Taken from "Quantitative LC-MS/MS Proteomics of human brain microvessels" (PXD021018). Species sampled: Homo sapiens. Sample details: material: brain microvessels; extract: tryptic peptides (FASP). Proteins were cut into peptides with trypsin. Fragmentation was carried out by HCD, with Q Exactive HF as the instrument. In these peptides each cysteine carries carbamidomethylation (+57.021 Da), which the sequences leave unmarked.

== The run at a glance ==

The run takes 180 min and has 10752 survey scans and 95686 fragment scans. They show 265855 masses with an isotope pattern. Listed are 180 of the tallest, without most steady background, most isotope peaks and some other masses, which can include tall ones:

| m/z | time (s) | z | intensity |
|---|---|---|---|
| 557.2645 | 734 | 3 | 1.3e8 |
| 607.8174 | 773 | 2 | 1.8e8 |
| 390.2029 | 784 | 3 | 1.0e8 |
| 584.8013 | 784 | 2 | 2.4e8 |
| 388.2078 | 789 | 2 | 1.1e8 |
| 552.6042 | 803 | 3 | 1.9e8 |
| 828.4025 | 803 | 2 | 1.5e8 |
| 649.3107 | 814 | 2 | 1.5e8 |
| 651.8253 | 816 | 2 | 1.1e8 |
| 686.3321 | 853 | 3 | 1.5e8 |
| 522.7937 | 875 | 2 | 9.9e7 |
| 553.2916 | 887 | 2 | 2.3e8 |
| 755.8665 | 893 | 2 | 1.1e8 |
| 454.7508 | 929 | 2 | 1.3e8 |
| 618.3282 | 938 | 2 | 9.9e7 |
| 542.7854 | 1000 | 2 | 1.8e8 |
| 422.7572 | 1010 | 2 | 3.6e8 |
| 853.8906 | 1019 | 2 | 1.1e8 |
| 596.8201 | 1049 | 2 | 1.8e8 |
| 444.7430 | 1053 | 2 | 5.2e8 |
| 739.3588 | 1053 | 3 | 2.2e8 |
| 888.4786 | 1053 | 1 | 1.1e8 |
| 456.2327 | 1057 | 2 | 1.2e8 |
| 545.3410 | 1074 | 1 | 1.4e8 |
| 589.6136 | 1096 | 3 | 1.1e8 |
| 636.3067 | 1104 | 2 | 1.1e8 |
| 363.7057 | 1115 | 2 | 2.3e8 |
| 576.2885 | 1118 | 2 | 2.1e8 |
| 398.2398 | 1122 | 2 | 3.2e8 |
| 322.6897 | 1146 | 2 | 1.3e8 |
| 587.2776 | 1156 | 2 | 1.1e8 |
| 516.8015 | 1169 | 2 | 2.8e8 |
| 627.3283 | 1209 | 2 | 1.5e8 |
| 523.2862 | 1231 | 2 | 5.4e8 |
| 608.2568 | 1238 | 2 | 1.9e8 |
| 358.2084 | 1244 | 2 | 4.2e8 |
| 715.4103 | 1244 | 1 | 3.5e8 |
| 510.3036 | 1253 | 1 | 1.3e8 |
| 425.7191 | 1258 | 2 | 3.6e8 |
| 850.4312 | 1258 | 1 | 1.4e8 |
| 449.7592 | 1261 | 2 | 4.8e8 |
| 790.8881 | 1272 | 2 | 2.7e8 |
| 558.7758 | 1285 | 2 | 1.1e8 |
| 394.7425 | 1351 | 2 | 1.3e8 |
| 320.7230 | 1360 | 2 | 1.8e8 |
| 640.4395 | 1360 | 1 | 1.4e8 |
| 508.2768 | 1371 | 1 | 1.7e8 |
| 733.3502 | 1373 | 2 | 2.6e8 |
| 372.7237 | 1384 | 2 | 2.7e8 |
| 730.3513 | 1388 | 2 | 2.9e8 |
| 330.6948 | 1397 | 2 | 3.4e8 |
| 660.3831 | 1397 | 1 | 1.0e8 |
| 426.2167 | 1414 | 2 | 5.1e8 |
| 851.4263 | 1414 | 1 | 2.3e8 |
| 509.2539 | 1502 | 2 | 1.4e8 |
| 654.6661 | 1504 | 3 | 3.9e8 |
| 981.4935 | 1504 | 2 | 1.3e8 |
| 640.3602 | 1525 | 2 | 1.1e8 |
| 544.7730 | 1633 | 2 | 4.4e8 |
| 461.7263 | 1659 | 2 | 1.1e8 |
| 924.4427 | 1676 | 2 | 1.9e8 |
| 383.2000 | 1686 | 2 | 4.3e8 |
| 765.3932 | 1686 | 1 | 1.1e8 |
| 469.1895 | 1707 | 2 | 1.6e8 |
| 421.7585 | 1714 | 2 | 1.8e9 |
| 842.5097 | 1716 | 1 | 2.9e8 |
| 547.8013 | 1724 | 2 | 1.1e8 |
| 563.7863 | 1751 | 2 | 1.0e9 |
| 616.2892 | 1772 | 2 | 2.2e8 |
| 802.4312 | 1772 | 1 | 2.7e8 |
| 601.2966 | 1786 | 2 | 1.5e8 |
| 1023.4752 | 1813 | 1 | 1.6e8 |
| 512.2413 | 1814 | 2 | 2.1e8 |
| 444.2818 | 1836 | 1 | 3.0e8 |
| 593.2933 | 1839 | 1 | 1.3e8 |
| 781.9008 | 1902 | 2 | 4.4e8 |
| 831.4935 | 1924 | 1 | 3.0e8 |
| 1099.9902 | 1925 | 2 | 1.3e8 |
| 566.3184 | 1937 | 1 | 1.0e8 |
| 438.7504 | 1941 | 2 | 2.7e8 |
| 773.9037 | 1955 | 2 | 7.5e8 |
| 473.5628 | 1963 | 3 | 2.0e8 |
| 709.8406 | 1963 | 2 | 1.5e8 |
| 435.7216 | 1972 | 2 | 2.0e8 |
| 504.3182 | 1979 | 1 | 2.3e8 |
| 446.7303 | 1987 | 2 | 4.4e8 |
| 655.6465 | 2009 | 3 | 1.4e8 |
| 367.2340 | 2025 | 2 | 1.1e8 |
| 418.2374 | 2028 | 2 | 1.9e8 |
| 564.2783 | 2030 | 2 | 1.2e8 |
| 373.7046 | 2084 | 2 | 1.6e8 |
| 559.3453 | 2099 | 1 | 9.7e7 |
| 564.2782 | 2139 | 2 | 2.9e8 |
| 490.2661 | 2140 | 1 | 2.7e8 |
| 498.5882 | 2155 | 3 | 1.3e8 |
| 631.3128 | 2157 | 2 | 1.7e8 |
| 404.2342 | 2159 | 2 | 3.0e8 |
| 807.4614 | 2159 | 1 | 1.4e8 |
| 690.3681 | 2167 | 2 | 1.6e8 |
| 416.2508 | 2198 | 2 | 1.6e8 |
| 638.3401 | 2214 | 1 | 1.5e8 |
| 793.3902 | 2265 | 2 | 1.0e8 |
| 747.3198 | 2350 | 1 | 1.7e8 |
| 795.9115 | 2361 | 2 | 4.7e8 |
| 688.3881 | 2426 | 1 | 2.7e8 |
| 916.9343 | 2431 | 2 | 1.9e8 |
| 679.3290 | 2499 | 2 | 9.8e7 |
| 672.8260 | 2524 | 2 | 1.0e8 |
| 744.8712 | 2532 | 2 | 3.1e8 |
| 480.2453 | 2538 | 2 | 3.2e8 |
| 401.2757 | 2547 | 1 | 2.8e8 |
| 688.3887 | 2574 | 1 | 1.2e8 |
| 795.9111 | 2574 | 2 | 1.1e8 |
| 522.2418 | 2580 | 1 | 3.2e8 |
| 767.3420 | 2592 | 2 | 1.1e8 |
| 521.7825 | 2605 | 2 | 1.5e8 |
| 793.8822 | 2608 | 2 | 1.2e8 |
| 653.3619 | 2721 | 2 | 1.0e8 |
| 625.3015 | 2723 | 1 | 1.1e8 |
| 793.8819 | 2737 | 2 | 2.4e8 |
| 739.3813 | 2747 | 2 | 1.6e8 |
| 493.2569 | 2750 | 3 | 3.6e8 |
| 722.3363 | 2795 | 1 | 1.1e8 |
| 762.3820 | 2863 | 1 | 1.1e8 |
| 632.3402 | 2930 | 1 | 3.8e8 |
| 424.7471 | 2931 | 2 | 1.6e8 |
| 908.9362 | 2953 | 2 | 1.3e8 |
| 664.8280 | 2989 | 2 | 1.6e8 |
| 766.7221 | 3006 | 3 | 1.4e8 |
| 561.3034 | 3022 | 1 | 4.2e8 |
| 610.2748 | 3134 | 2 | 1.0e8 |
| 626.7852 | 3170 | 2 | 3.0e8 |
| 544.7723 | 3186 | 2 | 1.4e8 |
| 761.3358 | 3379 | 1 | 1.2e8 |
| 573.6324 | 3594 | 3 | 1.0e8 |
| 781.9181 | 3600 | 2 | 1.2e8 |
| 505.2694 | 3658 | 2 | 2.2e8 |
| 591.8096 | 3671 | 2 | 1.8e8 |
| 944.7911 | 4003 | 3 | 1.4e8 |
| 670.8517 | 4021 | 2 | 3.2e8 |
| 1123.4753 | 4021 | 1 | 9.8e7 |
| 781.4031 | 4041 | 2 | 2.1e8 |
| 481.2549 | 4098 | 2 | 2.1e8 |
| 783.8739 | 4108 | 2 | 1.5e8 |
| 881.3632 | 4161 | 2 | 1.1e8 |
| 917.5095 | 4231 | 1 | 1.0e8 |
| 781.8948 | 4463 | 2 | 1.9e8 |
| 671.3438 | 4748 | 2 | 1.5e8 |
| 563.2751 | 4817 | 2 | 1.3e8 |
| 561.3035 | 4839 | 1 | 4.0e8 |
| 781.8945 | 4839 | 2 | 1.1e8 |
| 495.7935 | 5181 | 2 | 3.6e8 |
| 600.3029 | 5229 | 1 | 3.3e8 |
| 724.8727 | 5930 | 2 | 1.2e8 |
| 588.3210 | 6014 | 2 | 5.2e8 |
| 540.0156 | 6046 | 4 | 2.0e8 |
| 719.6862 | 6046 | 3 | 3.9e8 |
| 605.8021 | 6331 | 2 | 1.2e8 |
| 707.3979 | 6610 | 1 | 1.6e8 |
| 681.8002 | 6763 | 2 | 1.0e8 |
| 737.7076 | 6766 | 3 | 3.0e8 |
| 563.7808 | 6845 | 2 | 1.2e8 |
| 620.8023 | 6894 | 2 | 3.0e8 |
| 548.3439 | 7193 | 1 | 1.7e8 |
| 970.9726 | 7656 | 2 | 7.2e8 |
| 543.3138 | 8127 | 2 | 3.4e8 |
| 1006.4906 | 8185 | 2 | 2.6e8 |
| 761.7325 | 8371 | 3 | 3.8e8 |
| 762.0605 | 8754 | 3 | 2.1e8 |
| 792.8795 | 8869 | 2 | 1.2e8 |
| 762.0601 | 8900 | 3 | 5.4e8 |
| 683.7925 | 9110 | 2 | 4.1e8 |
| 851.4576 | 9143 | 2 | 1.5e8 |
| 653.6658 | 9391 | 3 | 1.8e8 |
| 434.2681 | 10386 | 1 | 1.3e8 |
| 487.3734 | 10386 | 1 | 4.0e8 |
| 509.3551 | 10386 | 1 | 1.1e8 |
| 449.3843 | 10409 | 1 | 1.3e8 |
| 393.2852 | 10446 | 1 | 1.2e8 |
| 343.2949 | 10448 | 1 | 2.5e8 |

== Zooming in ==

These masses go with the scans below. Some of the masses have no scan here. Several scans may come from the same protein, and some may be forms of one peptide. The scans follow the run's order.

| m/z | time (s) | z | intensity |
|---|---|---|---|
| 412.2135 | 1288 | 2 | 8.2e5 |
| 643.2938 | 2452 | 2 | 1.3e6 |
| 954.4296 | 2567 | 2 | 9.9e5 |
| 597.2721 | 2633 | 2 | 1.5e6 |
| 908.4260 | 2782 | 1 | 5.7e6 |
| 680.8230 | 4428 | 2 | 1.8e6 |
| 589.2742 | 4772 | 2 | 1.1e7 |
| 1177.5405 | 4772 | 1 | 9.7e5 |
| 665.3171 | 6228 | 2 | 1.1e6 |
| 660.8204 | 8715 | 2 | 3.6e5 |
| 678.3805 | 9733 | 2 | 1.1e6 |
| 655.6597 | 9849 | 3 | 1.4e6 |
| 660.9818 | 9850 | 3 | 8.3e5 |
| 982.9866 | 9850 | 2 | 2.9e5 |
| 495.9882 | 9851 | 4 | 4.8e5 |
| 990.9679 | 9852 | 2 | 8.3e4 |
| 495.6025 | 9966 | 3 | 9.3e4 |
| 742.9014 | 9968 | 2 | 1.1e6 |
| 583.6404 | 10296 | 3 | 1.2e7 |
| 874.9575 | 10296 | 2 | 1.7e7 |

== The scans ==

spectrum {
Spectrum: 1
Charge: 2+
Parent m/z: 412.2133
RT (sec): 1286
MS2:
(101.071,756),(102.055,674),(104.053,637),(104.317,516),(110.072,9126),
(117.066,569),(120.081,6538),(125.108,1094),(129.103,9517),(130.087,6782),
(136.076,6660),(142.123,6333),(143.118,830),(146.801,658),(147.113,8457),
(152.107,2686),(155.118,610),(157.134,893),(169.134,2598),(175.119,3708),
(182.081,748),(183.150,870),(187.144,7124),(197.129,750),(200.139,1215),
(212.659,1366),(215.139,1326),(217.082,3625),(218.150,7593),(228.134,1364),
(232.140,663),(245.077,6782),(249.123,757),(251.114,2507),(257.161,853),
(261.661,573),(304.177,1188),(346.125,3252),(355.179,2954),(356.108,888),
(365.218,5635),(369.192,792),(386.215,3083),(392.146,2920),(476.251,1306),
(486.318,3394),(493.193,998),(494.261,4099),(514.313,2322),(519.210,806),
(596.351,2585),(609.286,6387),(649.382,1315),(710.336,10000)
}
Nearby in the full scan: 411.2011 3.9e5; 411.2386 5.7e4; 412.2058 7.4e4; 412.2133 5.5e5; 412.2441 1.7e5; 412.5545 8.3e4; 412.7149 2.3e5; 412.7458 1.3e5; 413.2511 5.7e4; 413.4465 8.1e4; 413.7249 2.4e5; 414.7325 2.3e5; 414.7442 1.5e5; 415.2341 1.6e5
Best candidate: LTDEFAK [confident]
Protein: Vacuolar protein sorting-associated protein 35 (VPS35, Q96QK1)
Ion assignments:
imm E: 102.055
imm F: 120.081
y1-H2O: 129.103
y1-NH3: 130.087
y1: 147.113
a2: 187.144
b2-H2O: 197.129
y2-H2O: 200.139
b2: 215.139
int. TD: 217.082
y2: 218.150
int. DE: 245.077
int. TDE: 346.125
y3: 365.218
int. DEF: 392.146
y4-H2O: 476.251
int. TDEF: 493.193
y4: 494.261
y5: 609.286
y6: 710.336

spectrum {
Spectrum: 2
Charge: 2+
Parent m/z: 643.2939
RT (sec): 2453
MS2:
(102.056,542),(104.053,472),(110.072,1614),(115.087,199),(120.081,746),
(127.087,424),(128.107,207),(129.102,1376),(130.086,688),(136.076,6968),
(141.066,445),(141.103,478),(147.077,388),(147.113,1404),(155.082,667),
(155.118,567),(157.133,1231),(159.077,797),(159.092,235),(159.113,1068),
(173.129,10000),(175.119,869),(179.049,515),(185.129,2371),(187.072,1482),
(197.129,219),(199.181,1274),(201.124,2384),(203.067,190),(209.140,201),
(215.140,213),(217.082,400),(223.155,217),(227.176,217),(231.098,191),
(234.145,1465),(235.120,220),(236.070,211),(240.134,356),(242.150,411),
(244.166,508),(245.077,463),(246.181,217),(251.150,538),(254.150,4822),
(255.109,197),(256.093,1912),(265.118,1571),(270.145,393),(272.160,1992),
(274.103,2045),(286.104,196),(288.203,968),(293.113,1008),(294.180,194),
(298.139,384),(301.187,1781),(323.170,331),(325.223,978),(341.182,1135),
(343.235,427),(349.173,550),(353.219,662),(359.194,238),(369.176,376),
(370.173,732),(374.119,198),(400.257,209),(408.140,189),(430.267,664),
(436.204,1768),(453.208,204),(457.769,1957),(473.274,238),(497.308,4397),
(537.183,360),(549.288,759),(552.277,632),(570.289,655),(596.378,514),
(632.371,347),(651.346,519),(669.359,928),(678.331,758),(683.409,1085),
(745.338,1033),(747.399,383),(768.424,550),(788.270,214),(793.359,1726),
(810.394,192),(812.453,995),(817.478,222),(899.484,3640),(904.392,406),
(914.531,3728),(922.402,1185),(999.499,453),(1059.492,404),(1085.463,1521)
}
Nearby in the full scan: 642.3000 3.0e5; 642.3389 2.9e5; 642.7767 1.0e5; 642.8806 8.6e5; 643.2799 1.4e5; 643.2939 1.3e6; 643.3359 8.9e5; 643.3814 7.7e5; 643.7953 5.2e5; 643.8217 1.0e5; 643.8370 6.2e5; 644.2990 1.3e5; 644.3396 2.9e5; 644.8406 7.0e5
Best candidate: SLYEDEISDSK [confident]
Protein: Vacuolar protein sorting-associated protein 35 (VPS35, Q96QK1)
Ion assignments:
imm E: 102.056
y1-H2O: 129.102
y1-NH3: 130.086
imm Y: 136.076
y1: 147.113
a2: 173.129
b2: 201.124
y2: 234.145
y3: 349.173
int. EDE: 374.119
int. YED: 408.140
y4: 436.204
int. YEDE: 537.183
y5: 549.288
y6: 678.331
y7: 793.359
y8-H2O: 904.392
y8: 922.402
y9: 1085.463

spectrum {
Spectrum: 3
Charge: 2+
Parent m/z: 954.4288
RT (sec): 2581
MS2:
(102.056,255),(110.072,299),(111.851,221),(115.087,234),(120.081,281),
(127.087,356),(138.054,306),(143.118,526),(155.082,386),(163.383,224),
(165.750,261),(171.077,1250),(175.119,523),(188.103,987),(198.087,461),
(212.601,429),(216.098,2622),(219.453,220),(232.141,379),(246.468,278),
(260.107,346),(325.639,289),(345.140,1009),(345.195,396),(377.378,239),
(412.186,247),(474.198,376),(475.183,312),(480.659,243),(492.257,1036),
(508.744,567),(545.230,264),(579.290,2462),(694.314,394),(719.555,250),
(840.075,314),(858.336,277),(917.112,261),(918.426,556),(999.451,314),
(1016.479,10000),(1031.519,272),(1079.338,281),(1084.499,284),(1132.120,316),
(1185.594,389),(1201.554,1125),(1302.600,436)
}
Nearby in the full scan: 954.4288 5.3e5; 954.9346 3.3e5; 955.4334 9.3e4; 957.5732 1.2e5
Best candidate: NTEFNTGQPPQDSPYGR [confident]
Protein: Phytanoyl-CoA hydroxylase-interacting protein (PHYHIP, Q92561)
Ion assignments:
imm E: 102.056
imm F: 120.081
y1: 175.119
a2: 188.103
b2-H2O: 198.087
b2: 216.098
y2: 232.141
b3: 345.140
b4-H2O: 474.198
b4-NH3: 475.183
y4: 492.257
y9²⁺: 508.744
y5: 579.290
y6: 694.314
y9-NH3: 999.451
y9: 1016.479
y11: 1201.554
y12: 1302.600

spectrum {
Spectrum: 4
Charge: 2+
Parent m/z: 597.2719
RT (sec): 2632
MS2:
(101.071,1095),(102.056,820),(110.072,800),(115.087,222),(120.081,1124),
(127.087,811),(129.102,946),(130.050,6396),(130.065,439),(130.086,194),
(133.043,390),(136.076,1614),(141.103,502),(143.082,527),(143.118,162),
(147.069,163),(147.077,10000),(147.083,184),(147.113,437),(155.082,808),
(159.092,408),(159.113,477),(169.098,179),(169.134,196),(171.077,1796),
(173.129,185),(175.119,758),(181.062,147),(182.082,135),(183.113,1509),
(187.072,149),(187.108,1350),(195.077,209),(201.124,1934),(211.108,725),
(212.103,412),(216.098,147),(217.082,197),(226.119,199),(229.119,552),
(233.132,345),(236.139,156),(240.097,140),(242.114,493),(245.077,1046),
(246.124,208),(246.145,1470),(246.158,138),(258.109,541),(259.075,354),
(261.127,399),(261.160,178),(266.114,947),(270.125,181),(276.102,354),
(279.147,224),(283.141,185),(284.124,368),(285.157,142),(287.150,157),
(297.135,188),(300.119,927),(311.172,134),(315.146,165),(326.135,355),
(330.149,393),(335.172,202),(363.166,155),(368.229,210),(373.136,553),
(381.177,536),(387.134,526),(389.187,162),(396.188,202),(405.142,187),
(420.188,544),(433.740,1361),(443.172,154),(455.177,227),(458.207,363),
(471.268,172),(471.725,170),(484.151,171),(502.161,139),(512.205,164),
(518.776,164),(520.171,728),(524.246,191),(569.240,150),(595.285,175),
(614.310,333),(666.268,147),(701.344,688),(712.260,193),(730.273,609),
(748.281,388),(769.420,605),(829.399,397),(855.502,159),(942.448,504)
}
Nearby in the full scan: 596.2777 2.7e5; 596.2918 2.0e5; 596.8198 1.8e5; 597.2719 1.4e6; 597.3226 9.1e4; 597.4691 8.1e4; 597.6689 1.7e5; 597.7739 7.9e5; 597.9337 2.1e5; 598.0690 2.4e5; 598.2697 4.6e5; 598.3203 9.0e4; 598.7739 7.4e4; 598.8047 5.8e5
Best candidate: EVDEQM(+15.99)LSVQ [tentative]
Protein: Tubulin beta-4A chain (TUBB4A, P04350), if the peptide is right
Ion assignments:
imm Q: 101.071
a1: 102.056
y1-NH3: 130.050
y1: 147.077
a2: 201.124
b2-H2O: 211.108
b2: 229.119
y2: 246.145
b3-H2O: 326.135
int. DEQ: 373.136
int. EQM(+15.99)-H2O: 387.134
int. QM(+15.99)L: 389.187
int. EQM(+15.99): 405.142
b4-H2O: 455.177
int. DEQM(+15.99): 520.171
b6-H2O: 730.273
b6: 748.281

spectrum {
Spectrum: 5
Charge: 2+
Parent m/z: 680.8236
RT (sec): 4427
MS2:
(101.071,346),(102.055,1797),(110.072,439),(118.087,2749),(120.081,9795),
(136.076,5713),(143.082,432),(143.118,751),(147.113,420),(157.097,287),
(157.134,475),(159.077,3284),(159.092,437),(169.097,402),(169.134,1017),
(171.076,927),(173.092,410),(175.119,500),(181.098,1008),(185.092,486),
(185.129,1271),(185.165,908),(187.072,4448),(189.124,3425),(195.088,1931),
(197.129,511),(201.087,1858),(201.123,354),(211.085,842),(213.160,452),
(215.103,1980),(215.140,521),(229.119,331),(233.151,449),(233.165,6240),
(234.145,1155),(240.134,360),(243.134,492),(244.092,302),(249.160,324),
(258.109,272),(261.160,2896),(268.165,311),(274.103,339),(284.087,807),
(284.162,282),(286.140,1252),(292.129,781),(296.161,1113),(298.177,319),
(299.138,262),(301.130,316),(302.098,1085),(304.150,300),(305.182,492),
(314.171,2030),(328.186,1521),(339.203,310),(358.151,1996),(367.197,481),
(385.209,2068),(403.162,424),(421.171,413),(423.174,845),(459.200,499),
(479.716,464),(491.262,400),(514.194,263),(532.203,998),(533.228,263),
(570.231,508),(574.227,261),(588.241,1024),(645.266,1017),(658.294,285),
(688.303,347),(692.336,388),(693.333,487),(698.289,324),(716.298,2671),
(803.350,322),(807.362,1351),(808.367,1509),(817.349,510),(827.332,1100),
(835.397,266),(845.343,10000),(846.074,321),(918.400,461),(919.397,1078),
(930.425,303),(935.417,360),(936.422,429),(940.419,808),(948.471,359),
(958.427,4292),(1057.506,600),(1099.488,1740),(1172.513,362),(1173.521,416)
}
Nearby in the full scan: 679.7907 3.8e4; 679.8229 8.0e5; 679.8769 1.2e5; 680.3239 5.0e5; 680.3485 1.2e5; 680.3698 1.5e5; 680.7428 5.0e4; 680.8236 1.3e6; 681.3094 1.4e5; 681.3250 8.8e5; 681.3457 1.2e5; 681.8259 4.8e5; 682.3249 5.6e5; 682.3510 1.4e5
Best candidate: GHYTEGAELVDAV [confident]
Protein: Tubulin beta-4A chain (TUBB4A, P04350) (or a close relative)
Ion assignments:
imm E: 102.055
imm H: 110.072
y1: 118.087
imm Y: 136.076
y2: 189.124
b2: 195.088
int. EGA: 258.109
y3-H2O: 286.140
int. AEL-H2O: 296.161
y3: 304.150
int. AEL: 314.171
int. LVD: 328.186
b3: 358.151
y4-H2O: 385.209
b8²⁺: 423.174
b4: 459.200
b9²⁺: 479.716
b5-H2O: 570.231
b5: 588.241
b6: 645.266
a7: 688.303
b7-H2O: 698.289
b7: 716.298
a8: 817.349
b8-H2O: 827.332
b8: 845.343
a9: 930.425
b9-H2O: 940.419
b9: 958.427
b10: 1057.506
b11: 1172.513
b11 M+1: 1173.521

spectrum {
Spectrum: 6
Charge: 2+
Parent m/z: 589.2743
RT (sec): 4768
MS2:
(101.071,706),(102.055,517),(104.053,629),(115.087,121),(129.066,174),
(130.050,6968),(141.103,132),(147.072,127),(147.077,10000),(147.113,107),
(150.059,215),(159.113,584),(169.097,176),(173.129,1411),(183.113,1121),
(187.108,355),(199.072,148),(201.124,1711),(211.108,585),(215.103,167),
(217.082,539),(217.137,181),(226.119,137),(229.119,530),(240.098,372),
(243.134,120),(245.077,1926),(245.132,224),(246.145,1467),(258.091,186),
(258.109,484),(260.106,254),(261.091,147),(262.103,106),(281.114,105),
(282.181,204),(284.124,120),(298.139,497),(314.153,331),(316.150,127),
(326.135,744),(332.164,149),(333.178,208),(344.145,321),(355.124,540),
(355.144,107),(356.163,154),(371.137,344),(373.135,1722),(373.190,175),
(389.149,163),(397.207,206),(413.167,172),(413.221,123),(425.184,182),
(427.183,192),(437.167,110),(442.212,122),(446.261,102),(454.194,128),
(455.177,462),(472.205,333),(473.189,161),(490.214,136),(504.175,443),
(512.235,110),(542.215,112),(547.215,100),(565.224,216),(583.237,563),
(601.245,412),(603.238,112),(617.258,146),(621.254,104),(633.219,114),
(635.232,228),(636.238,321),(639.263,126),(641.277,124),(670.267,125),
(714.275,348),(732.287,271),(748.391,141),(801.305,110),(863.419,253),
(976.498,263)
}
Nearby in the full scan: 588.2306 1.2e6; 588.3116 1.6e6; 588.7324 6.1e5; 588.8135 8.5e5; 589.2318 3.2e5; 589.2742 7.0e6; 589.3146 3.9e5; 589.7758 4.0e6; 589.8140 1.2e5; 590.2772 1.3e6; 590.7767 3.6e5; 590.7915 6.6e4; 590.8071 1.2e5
Best candidate: EVDEQMLSVQ [confident]
Protein: Tubulin beta-4A chain (TUBB4A, P04350)
Ion assignments:
imm Q: 101.071
a1: 102.055
imm M: 104.053
y1-H2O: 129.066
y1-NH3: 130.050
y1: 147.077
int. SV-CO: 159.113
int. SV-H2O: 169.097
int. SV: 187.108
a2: 201.124
b2-H2O: 211.108
int. VD: 215.103
int. DE-CO: 217.082
int. ML-CO: 217.137
b2: 229.119
int. EQ-H2O: 240.098
int. DE: 245.077
int. ML: 245.132
y2: 246.145
int. EQ: 258.109
int. QM: 260.106
int. MLS-H2O: 314.153
a3: 316.150
b3-H2O: 326.135
int. MLS: 332.164
y3: 333.178
b3: 344.145
int. DEQ-H2O: 355.124
int. EQM-H2O: 371.137
int. DEQ: 373.135
int. QML: 373.190
int. EQM: 389.149
y4: 446.261
b4-H2O: 455.177
int. VDEQ: 472.205
b4: 473.189
int. DEQM: 504.175
b5-H2O: 583.237
b5: 601.245
b6-H2O: 714.275
b6: 732.287

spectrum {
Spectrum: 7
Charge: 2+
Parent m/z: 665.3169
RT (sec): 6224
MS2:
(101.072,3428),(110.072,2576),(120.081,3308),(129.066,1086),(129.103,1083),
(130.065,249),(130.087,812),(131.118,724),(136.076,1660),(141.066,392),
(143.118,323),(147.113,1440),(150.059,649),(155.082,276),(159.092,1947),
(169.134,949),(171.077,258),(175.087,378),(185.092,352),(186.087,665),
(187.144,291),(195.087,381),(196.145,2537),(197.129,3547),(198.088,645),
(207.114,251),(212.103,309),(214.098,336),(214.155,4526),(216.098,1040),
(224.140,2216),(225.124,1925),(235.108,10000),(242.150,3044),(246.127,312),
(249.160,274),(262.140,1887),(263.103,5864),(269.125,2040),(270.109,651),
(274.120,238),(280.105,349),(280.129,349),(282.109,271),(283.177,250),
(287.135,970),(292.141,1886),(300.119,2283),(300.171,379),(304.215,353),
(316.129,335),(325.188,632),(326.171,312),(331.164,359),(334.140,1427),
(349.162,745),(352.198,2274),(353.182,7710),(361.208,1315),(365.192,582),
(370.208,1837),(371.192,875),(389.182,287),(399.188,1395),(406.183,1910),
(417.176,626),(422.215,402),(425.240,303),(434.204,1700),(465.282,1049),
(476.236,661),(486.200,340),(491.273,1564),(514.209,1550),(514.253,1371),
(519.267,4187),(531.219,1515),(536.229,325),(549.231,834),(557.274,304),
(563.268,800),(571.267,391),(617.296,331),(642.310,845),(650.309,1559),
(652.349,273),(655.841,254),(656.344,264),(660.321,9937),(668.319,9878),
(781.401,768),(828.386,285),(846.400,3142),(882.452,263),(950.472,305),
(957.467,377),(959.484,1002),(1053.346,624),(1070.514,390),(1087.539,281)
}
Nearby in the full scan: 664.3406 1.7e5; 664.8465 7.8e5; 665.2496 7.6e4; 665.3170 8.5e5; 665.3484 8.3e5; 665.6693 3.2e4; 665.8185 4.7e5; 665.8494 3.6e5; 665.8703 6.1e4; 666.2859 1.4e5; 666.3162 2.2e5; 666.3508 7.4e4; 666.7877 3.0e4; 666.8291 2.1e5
Best candidate: DFANTIPGHGGIM [confident]
Protein: Phosphatidate cytidylyltransferase 2 (CDS2, O95674) (or a close relative)
Ion assignments:
imm H: 110.072
imm F: 120.081
y1: 150.059
a2: 235.108
b2: 263.103
int. ANT-H2O: 269.125
int. ANT: 287.135
int. PGH: 292.141
b3-H2O: 316.129
b3: 334.140
int. PGHG: 349.162
int. HGGI: 365.192
int. PGHGG: 406.183
int. FANT: 434.204
int. PGHGGI: 519.267
b5-H2O: 531.219
b5: 549.231
y6: 571.267
y7: 668.319
y8: 781.401
y9: 882.452

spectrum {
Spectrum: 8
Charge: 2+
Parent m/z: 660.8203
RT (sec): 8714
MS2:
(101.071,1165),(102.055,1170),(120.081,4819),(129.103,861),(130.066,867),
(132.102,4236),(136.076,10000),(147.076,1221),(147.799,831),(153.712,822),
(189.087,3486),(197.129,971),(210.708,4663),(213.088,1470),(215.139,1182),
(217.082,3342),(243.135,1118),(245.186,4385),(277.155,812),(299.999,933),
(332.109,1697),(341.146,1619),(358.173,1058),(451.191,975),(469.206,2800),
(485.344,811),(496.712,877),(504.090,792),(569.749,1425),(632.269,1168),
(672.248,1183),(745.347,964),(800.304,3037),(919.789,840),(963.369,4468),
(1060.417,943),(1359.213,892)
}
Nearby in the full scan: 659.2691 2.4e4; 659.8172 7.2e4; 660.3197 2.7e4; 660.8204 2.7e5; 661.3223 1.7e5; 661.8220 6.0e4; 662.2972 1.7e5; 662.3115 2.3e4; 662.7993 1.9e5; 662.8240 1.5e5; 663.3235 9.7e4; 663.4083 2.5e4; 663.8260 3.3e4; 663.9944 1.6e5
Best candidate: SEDPDQQYLIL [confident]
Protein: Vacuolar protein sorting-associated protein 35 (VPS35, Q96QK1)
Ion assignments:
imm Q: 101.071
imm E: 102.055
y1: 132.102
imm Y: 136.076
a2: 189.087
int. DP: 213.088
b2: 217.082
y2: 245.186
int. YL: 277.155
b3: 332.109
int. PDQ: 341.146
int. PDQQ: 469.206
int. PDQQY: 632.269
b6: 672.248
int. PDQQYL: 745.347
b7: 800.304
b8: 963.369

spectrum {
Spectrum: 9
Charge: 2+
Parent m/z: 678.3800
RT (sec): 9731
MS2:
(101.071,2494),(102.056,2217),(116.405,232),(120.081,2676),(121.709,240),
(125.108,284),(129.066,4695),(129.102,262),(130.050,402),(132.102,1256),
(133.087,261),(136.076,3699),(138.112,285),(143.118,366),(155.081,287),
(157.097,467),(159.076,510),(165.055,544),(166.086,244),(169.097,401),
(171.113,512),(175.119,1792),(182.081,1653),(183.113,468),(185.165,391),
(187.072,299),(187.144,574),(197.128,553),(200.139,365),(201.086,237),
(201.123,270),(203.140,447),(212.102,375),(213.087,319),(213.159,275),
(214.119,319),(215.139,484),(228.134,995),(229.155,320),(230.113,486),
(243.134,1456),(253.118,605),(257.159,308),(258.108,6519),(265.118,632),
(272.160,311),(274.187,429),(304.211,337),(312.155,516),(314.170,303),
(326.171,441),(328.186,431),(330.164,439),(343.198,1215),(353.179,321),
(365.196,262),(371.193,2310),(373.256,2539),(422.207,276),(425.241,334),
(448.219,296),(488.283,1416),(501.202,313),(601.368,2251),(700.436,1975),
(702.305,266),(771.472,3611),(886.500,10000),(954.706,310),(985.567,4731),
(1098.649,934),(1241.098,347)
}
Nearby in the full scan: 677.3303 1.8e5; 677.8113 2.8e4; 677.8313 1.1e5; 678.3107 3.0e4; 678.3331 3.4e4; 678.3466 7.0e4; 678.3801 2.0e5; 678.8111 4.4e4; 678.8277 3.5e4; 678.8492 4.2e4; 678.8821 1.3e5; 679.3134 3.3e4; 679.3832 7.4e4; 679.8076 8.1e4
Best candidate: GAELVDAVLDVVR [confident]
Protein: Tubulin beta-4A chain (TUBB4A, P04350) (or a close relative)
Ion assignments:
a2: 101.071
imm E: 102.056
b2: 129.066
int. AV-CO: 143.118
int. DA-CO: 159.076
int. AV: 171.113
y1: 175.119
int. LV-CO: 185.165
int. DA: 187.072
int. AE: 201.086
int. LV: 213.159
int. EL-CO: 215.139
a3: 230.113
int. EL: 243.134
y2-NH3: 257.159
b3: 258.108
y2: 274.187
int. AEL: 314.170
int. LVD: 328.186
a4: 343.198
b4-H2O: 353.179
b4: 371.193
y3: 373.256
y4: 488.283
y5: 601.368
y6: 700.436
y7: 771.472
y8: 886.500
y9: 985.567
y10: 1098.649

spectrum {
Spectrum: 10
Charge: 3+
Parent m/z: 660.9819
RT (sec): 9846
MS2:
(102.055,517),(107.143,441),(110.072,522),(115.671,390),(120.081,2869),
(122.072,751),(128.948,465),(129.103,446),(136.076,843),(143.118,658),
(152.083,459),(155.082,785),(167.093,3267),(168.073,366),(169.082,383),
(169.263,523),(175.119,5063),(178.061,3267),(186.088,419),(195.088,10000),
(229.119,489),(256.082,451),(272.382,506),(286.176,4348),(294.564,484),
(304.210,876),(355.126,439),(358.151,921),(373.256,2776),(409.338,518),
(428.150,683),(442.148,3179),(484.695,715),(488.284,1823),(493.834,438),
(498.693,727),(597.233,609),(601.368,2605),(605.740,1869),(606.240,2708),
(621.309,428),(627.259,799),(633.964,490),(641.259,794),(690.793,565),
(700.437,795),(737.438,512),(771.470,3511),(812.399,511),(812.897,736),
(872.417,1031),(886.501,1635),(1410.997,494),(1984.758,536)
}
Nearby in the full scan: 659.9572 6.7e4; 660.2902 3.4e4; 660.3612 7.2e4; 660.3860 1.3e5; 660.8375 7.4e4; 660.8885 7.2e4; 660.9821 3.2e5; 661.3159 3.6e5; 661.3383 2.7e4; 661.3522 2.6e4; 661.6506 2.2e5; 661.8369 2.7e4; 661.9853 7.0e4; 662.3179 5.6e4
Compared with scan 9, the neutral mass is about 625.18 Da heavier. Shared peaks include scan 9's y1, y3, y4, y5, y6, y7 and y8.
Best candidate: GHYTEGAELVDAVLDVVR with a calcium ion in place of two protons (+37.947 Da); the site is not settled [fairly confident]
Protein: Tubulin beta-4A chain (TUBB4A, P04350) (or a close relative)
Ion assignments:
imm E: 102.055
imm H: 110.072
imm Y: 136.076
a2: 167.093
y1: 175.119
b2: 195.088
int. LD: 229.119
b3: 358.151
y3: 373.256
b8²⁺: 442.148
y4: 488.284
b9²⁺: 498.693
y5: 601.368
b11²⁺: 605.740
b11²⁺ M+1: 606.240
b12²⁺: 641.259
b13²⁺: 690.793
y6: 700.437
y7: 771.470
y15²⁺: 812.399
y15²⁺ M+1: 812.897
y8: 886.501

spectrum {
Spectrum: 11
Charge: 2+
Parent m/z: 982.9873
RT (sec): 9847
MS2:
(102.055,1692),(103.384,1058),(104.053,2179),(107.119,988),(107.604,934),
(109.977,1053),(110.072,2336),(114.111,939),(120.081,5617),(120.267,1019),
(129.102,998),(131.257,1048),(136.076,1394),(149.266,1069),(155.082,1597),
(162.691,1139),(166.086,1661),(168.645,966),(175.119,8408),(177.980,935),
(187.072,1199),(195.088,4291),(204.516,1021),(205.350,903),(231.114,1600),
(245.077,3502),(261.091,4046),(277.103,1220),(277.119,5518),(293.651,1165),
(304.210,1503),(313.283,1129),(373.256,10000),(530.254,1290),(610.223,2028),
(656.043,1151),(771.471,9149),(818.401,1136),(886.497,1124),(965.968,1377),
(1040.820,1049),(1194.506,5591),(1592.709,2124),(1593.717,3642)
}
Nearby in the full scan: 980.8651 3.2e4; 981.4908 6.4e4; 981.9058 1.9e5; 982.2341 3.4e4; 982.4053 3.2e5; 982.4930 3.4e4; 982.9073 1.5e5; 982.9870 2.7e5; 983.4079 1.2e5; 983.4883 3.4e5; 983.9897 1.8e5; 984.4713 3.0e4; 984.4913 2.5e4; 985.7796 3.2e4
Best candidate: GHYTEGAELVDAVLDVVR with a sodium ion in place of a proton (+21.982 Da) (unlocalised) [tentative]
Protein: Tubulin beta-4A chain (TUBB4A, P04350) (or a close relative), if the peptide is right
Ion assignments:
imm E: 102.055
imm H: 110.072
imm Y: 136.076
y1: 175.119
int. DA: 187.072
b2: 195.088
y3: 373.256
b5: 610.223
y7: 771.471
y8: 886.497
b11: 1194.506
b15: 1592.709
b15 M+1: 1593.717

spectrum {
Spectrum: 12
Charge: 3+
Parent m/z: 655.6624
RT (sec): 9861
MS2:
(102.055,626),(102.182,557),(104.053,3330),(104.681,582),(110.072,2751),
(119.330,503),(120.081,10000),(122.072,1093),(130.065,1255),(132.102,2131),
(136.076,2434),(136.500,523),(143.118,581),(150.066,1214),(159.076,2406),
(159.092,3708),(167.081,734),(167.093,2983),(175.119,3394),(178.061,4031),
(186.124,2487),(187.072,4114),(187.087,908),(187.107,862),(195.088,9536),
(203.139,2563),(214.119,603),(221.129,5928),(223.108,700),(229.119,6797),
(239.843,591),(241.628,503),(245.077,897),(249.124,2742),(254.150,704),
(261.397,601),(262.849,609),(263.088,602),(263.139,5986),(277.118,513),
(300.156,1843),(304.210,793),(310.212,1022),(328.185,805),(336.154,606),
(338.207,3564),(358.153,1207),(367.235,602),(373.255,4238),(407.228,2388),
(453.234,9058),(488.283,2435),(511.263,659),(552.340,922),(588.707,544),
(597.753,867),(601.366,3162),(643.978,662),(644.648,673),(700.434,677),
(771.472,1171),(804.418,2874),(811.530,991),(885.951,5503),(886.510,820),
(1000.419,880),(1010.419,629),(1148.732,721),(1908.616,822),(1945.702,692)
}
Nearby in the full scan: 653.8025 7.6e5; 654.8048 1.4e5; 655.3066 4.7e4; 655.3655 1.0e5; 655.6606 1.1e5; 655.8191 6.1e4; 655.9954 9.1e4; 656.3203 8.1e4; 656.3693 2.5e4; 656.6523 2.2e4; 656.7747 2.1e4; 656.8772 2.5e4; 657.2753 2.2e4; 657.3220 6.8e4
Against scan 10, the neutral mass is about 15.96 Da lighter. The peaks in common include that scan's b3, y1, y3, y4, y5, y6, y7 and y8. Shifted by that mass, divided by the ion's charge: scan 10's b11²⁺ to 597.753, y15²⁺ to 804.418.
Best candidate: GHYTEGAELVDAVLDVVR + a sodium ion in place of a proton (+21.982 Da) (site open) [fairly confident]
Protein: Tubulin beta-4A chain (TUBB4A, P04350) (or a close relative)
Ion assignments:
imm E: 102.055
imm H: 110.072
imm Y: 136.076
a2: 167.093
y1: 175.119
b2: 195.088
int. LVD: 328.185
b3: 358.153
y3: 373.255
y4: 488.283
b11²⁺: 597.753
y5: 601.366
y6: 700.434
y7: 771.472
y15²⁺: 804.418
y16²⁺: 885.951
y8: 886.510

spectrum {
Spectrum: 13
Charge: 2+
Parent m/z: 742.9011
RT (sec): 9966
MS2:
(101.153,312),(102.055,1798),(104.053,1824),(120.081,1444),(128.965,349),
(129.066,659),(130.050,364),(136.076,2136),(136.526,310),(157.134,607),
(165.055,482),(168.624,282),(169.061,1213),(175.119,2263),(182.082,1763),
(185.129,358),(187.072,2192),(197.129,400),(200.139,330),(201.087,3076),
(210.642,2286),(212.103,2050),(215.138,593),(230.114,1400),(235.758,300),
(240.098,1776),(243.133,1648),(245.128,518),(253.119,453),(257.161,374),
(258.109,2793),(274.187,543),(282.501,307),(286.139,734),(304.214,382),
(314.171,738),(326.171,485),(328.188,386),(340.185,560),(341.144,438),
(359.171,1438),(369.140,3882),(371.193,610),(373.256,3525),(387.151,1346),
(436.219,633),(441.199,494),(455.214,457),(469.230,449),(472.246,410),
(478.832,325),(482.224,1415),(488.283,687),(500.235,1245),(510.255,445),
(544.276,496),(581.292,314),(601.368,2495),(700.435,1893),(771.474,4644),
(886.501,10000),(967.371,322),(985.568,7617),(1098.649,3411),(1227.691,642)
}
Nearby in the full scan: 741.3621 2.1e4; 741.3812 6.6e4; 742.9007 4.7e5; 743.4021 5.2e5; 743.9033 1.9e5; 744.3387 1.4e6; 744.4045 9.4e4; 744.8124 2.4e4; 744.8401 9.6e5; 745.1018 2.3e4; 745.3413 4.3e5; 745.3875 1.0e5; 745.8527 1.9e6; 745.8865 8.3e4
Compared with scan 9, this peptide measures about 129.04 Da heavier. Recurring here: scan 9's y3, y4, y5, y6, y7, y8, y9 and y10. Moved by the same mass: that scan's b2 to 258.109 (b3 here), b3 to 387.151 (b4 here), b4 to 500.235 (b5 here).
Best candidate: EGAELVDAVLDVVR [confident]
Protein: Tubulin beta-4A chain (TUBB4A, P04350) (or a close relative)
Ion assignments:
a1: 102.055
int. GA: 129.066
b2-H2O: 169.061
y1: 175.119
b2: 187.072
int. AE: 201.087
int. EL-CO: 215.138
a3: 230.114
b3-H2O: 240.098
int. EL: 243.133
y2-NH3: 257.161
b3: 258.109
y2: 274.187
int. VDA: 286.139
int. AEL: 314.171
int. LVD: 328.188
b4-H2O: 369.140
int. GAEL: 371.193
y3: 373.256
b4: 387.151
b5-H2O: 482.224
y4: 488.283
b5: 500.235
b6-H2O: 581.292
y5: 601.368
y6: 700.435
y7: 771.474
y8: 886.501
y9: 985.568
y10: 1098.649
y11: 1227.691

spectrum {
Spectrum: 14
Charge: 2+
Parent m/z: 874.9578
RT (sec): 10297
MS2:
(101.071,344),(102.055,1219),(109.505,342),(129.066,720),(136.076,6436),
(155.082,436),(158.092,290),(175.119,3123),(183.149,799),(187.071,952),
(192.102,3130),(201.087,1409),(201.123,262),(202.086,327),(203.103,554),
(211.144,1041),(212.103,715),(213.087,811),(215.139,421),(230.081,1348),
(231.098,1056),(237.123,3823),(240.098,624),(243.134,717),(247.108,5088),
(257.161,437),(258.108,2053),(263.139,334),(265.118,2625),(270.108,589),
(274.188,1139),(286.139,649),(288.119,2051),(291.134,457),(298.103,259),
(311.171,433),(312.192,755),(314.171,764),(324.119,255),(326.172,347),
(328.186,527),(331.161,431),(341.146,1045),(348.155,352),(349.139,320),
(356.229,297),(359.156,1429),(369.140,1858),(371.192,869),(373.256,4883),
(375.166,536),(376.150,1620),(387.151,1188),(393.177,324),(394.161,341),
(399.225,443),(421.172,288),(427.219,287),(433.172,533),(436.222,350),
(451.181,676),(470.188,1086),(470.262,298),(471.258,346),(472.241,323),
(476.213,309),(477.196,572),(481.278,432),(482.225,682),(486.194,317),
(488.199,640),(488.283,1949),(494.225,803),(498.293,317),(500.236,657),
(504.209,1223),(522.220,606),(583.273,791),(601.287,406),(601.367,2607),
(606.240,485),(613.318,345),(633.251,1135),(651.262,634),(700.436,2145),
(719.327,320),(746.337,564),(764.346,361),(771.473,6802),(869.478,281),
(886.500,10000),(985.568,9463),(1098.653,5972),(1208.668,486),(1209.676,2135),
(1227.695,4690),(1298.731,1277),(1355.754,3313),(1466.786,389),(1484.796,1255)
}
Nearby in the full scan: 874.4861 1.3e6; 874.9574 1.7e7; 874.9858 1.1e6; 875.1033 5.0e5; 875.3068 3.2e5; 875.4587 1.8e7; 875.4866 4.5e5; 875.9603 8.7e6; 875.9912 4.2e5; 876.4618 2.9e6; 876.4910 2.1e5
Against scan 13, this peptide measures about 264.11 Da heavier. Shared peaks include scan 13's y4, y5, y6, y7, y8, y9, y10 and y11. Shifted by that mass: scan 13's b2 to 451.181 (b4 here), b3 to 522.220 (b5 here), b4 to 651.262 (b6 here), b5 to 764.346 (b7 here).
Best candidate: YTEGAELVDAVLDVVR [confident]
Protein: Tubulin beta-4A chain (TUBB4A, P04350) (or a close relative)
Ion assignments:
int. GA-CO: 101.071
imm E: 102.055
int. GA: 129.066
imm Y: 136.076
y1-NH3: 158.092
y1: 175.119
int. EG: 187.071
int. AE: 201.087
int. TE-CO: 203.103
int. TE-H2O: 213.087
int. EL-CO: 215.139
int. TE: 231.098
a2: 237.123
int. EGA-H2O: 240.098
int. EL: 243.134
b2-H2O: 247.108
y2-NH3: 257.161
int. EGA: 258.108
b2: 265.118
int. TEG-H2O: 270.108
y2: 274.188
int. VDA: 286.139
int. TEG: 288.119
int. AEL: 314.171
int. LVD: 328.186
y3-NH3: 356.229
int. TEGA: 359.156
int. GAEL: 371.192
y3: 373.256
b3-H2O: 376.150
int. EGAE: 387.151
b3: 394.161
int. LVDA: 399.225
b4-H2O: 433.172
b4: 451.181
y4-NH3: 471.258
y4: 488.283
a5: 494.225
b5-H2O: 504.209
b5: 522.220
y5: 601.367
b6-H2O: 633.251
b6: 651.262
y6: 700.436
b7-H2O: 746.337
b7: 764.346
y7: 771.473
y8-NH3: 869.478
y8: 886.500
y9: 985.568
y10: 1098.653
y11-H2O: 1209.676
y11: 1227.695
y12: 1298.731
y13: 1355.754
y14-H2O: 1466.786
y14: 1484.796

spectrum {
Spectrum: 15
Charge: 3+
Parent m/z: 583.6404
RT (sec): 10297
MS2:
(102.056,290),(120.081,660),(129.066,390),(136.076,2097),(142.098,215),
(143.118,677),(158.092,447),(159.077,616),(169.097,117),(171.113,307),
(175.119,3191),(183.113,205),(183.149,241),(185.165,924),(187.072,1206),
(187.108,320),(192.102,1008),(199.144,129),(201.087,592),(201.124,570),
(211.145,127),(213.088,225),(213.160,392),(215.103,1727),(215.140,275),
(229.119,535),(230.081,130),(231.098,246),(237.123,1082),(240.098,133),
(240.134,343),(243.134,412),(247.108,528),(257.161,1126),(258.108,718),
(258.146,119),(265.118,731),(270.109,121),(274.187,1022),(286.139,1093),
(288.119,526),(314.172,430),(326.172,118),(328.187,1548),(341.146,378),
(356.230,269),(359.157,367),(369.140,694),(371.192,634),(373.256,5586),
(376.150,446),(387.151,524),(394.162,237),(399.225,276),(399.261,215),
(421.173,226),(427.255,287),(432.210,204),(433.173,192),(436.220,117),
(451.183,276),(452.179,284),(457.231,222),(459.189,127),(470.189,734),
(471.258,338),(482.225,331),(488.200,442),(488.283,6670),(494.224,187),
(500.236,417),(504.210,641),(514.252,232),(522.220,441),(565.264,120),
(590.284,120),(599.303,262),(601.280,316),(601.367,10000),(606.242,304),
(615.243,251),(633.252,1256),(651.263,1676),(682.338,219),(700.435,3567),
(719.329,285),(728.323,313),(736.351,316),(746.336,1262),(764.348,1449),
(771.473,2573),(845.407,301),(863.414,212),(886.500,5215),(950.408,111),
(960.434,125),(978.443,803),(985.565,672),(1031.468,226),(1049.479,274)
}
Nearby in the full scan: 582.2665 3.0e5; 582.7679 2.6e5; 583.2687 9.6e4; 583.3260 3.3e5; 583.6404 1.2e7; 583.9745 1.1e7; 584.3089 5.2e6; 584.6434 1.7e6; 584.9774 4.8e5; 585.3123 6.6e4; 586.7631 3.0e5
Same neutral mass as scan 14, at another charge and at about the same time. The peaks in common include that scan's y2, y3, y4, y5, y6, y7, y8 and y9.
Best candidate: YTEGAELVDAVLDVVR [confident]
Protein: Tubulin beta-4A chain (TUBB4A, P04350) (or a close relative)
Ion assignments:
imm E: 102.056
int. GA: 129.066
imm Y: 136.076
int. AV-CO: 143.118
y1-NH3: 158.092
int. EG-CO: 159.077
int. AV: 171.113
y1: 175.119
int. LV-CO: 185.165
int. EG: 187.072
int. VD-CO: 187.108
int. VV: 199.144
int. AE: 201.087
int. LD-CO: 201.124
int. TE-H2O: 213.088
int. LV: 213.160
int. VD: 215.103
int. EL-CO: 215.140
int. LD: 229.119
int. TE: 231.098
a2: 237.123
int. EGA-H2O: 240.098
int. EL: 243.134
b2-H2O: 247.108
y2-NH3: 257.161
int. EGA: 258.108
b2: 265.118
int. TEG-H2O: 270.109
y2: 274.187
int. VDA: 286.139
int. TEG: 288.119
int. AEL: 314.172
int. LVD: 328.187
y3-NH3: 356.230
int. TEGA: 359.157
int. GAEL: 371.192
y3: 373.256
b3-H2O: 376.150
int. EGAE: 387.151
b3: 394.162
int. LVDA: 399.225
int. VLDV: 427.255
b4-H2O: 433.173
b4: 451.183
int. ELVD: 457.231
y4-NH3: 471.258
y4: 488.283
a5: 494.224
b5-H2O: 504.210
b5: 522.220
y5: 601.367
b6-H2O: 633.252
b6: 651.263
y6: 700.435
a7: 736.351
b7-H2O: 746.336
b7: 764.348
y7: 771.473
b8-H2O: 845.407
b8: 863.414
y8: 886.500
b9-H2O: 960.434
b9: 978.443
y9: 985.565
b10-H2O: 1031.468
b10: 1049.479

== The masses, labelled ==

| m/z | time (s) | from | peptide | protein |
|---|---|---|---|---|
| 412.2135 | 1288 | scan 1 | LTDEFAK | VPS35 |
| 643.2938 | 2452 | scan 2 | SLYEDEISDSK | VPS35 |
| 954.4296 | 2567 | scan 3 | NTEFNTGQPPQDSPYGR | PHYHIP |
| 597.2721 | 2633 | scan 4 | EVDEQM(+15.99)LSVQ (only a guess) | TUBB4A, if the peptide is right |
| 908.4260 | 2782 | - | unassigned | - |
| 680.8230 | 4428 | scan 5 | GHYTEGAELVDAV | TUBB4A (or a close relative) |
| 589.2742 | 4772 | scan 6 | EVDEQMLSVQ | TUBB4A |
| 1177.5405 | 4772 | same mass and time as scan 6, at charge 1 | EVDEQMLSVQ | TUBB4A |
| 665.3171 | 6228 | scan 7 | DFANTIPGHGGIM | CDS2 (or a close relative) |
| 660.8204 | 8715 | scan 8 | SEDPDQQYLIL | VPS35 |
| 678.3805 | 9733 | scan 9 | GAELVDAVLDVVR | TUBB4A (or a close relative) |
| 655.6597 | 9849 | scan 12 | GHYTEGAELVDAVLDVVR + a sodium ion in place of a proton (+21.982 Da) (site open) | TUBB4A (or a close relative) |
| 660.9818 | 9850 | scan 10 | GHYTEGAELVDAVLDVVR + a calcium ion in place of two protons (+37.947 Da) (site open) | TUBB4A (or a close relative) |
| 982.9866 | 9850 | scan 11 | GHYTEGAELVDAVLDVVR, carrying a sodium ion in place of a proton (+21.982 Da) at an undetermined site (only a guess) | TUBB4A (or a close relative), if the peptide is right |
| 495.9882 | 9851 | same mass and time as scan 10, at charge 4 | GHYTEGAELVDAVLDVVR with a calcium ion in place of two protons (+37.947 Da) (unlocalised) | TUBB4A (or a close relative) |
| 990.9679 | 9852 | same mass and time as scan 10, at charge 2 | GHYTEGAELVDAVLDVVR + a calcium ion in place of two protons (+37.947 Da) (site open) | TUBB4A (or a close relative) |
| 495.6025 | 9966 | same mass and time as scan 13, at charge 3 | EGAELVDAVLDVVR | TUBB4A (or a close relative) |
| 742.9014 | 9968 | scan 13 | EGAELVDAVLDVVR | TUBB4A (or a close relative) |
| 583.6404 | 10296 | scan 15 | YTEGAELVDAVLDVVR | TUBB4A (or a close relative) |
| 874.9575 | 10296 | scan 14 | YTEGAELVDAVLDVVR | TUBB4A (or a close relative) |

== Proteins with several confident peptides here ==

- Scans 1, 2 and 8: 3 peptides of Vacuolar protein sorting-associated protein 35 (VPS35, Q96QK1). These scans cover residues 81-87, 500-510 and 612-622 of its 796 residues.
- Scans 5, 6, 9, 10, 12, 13, 14 and 15: 6 peptides of Tubulin beta-4A chain (TUBB4A, P04350). These scans cover residues 104-121 and 325-334 of its 444 residues. 5 of the peptides could also come from a close relative. Scans 4 and 11 may belong here too.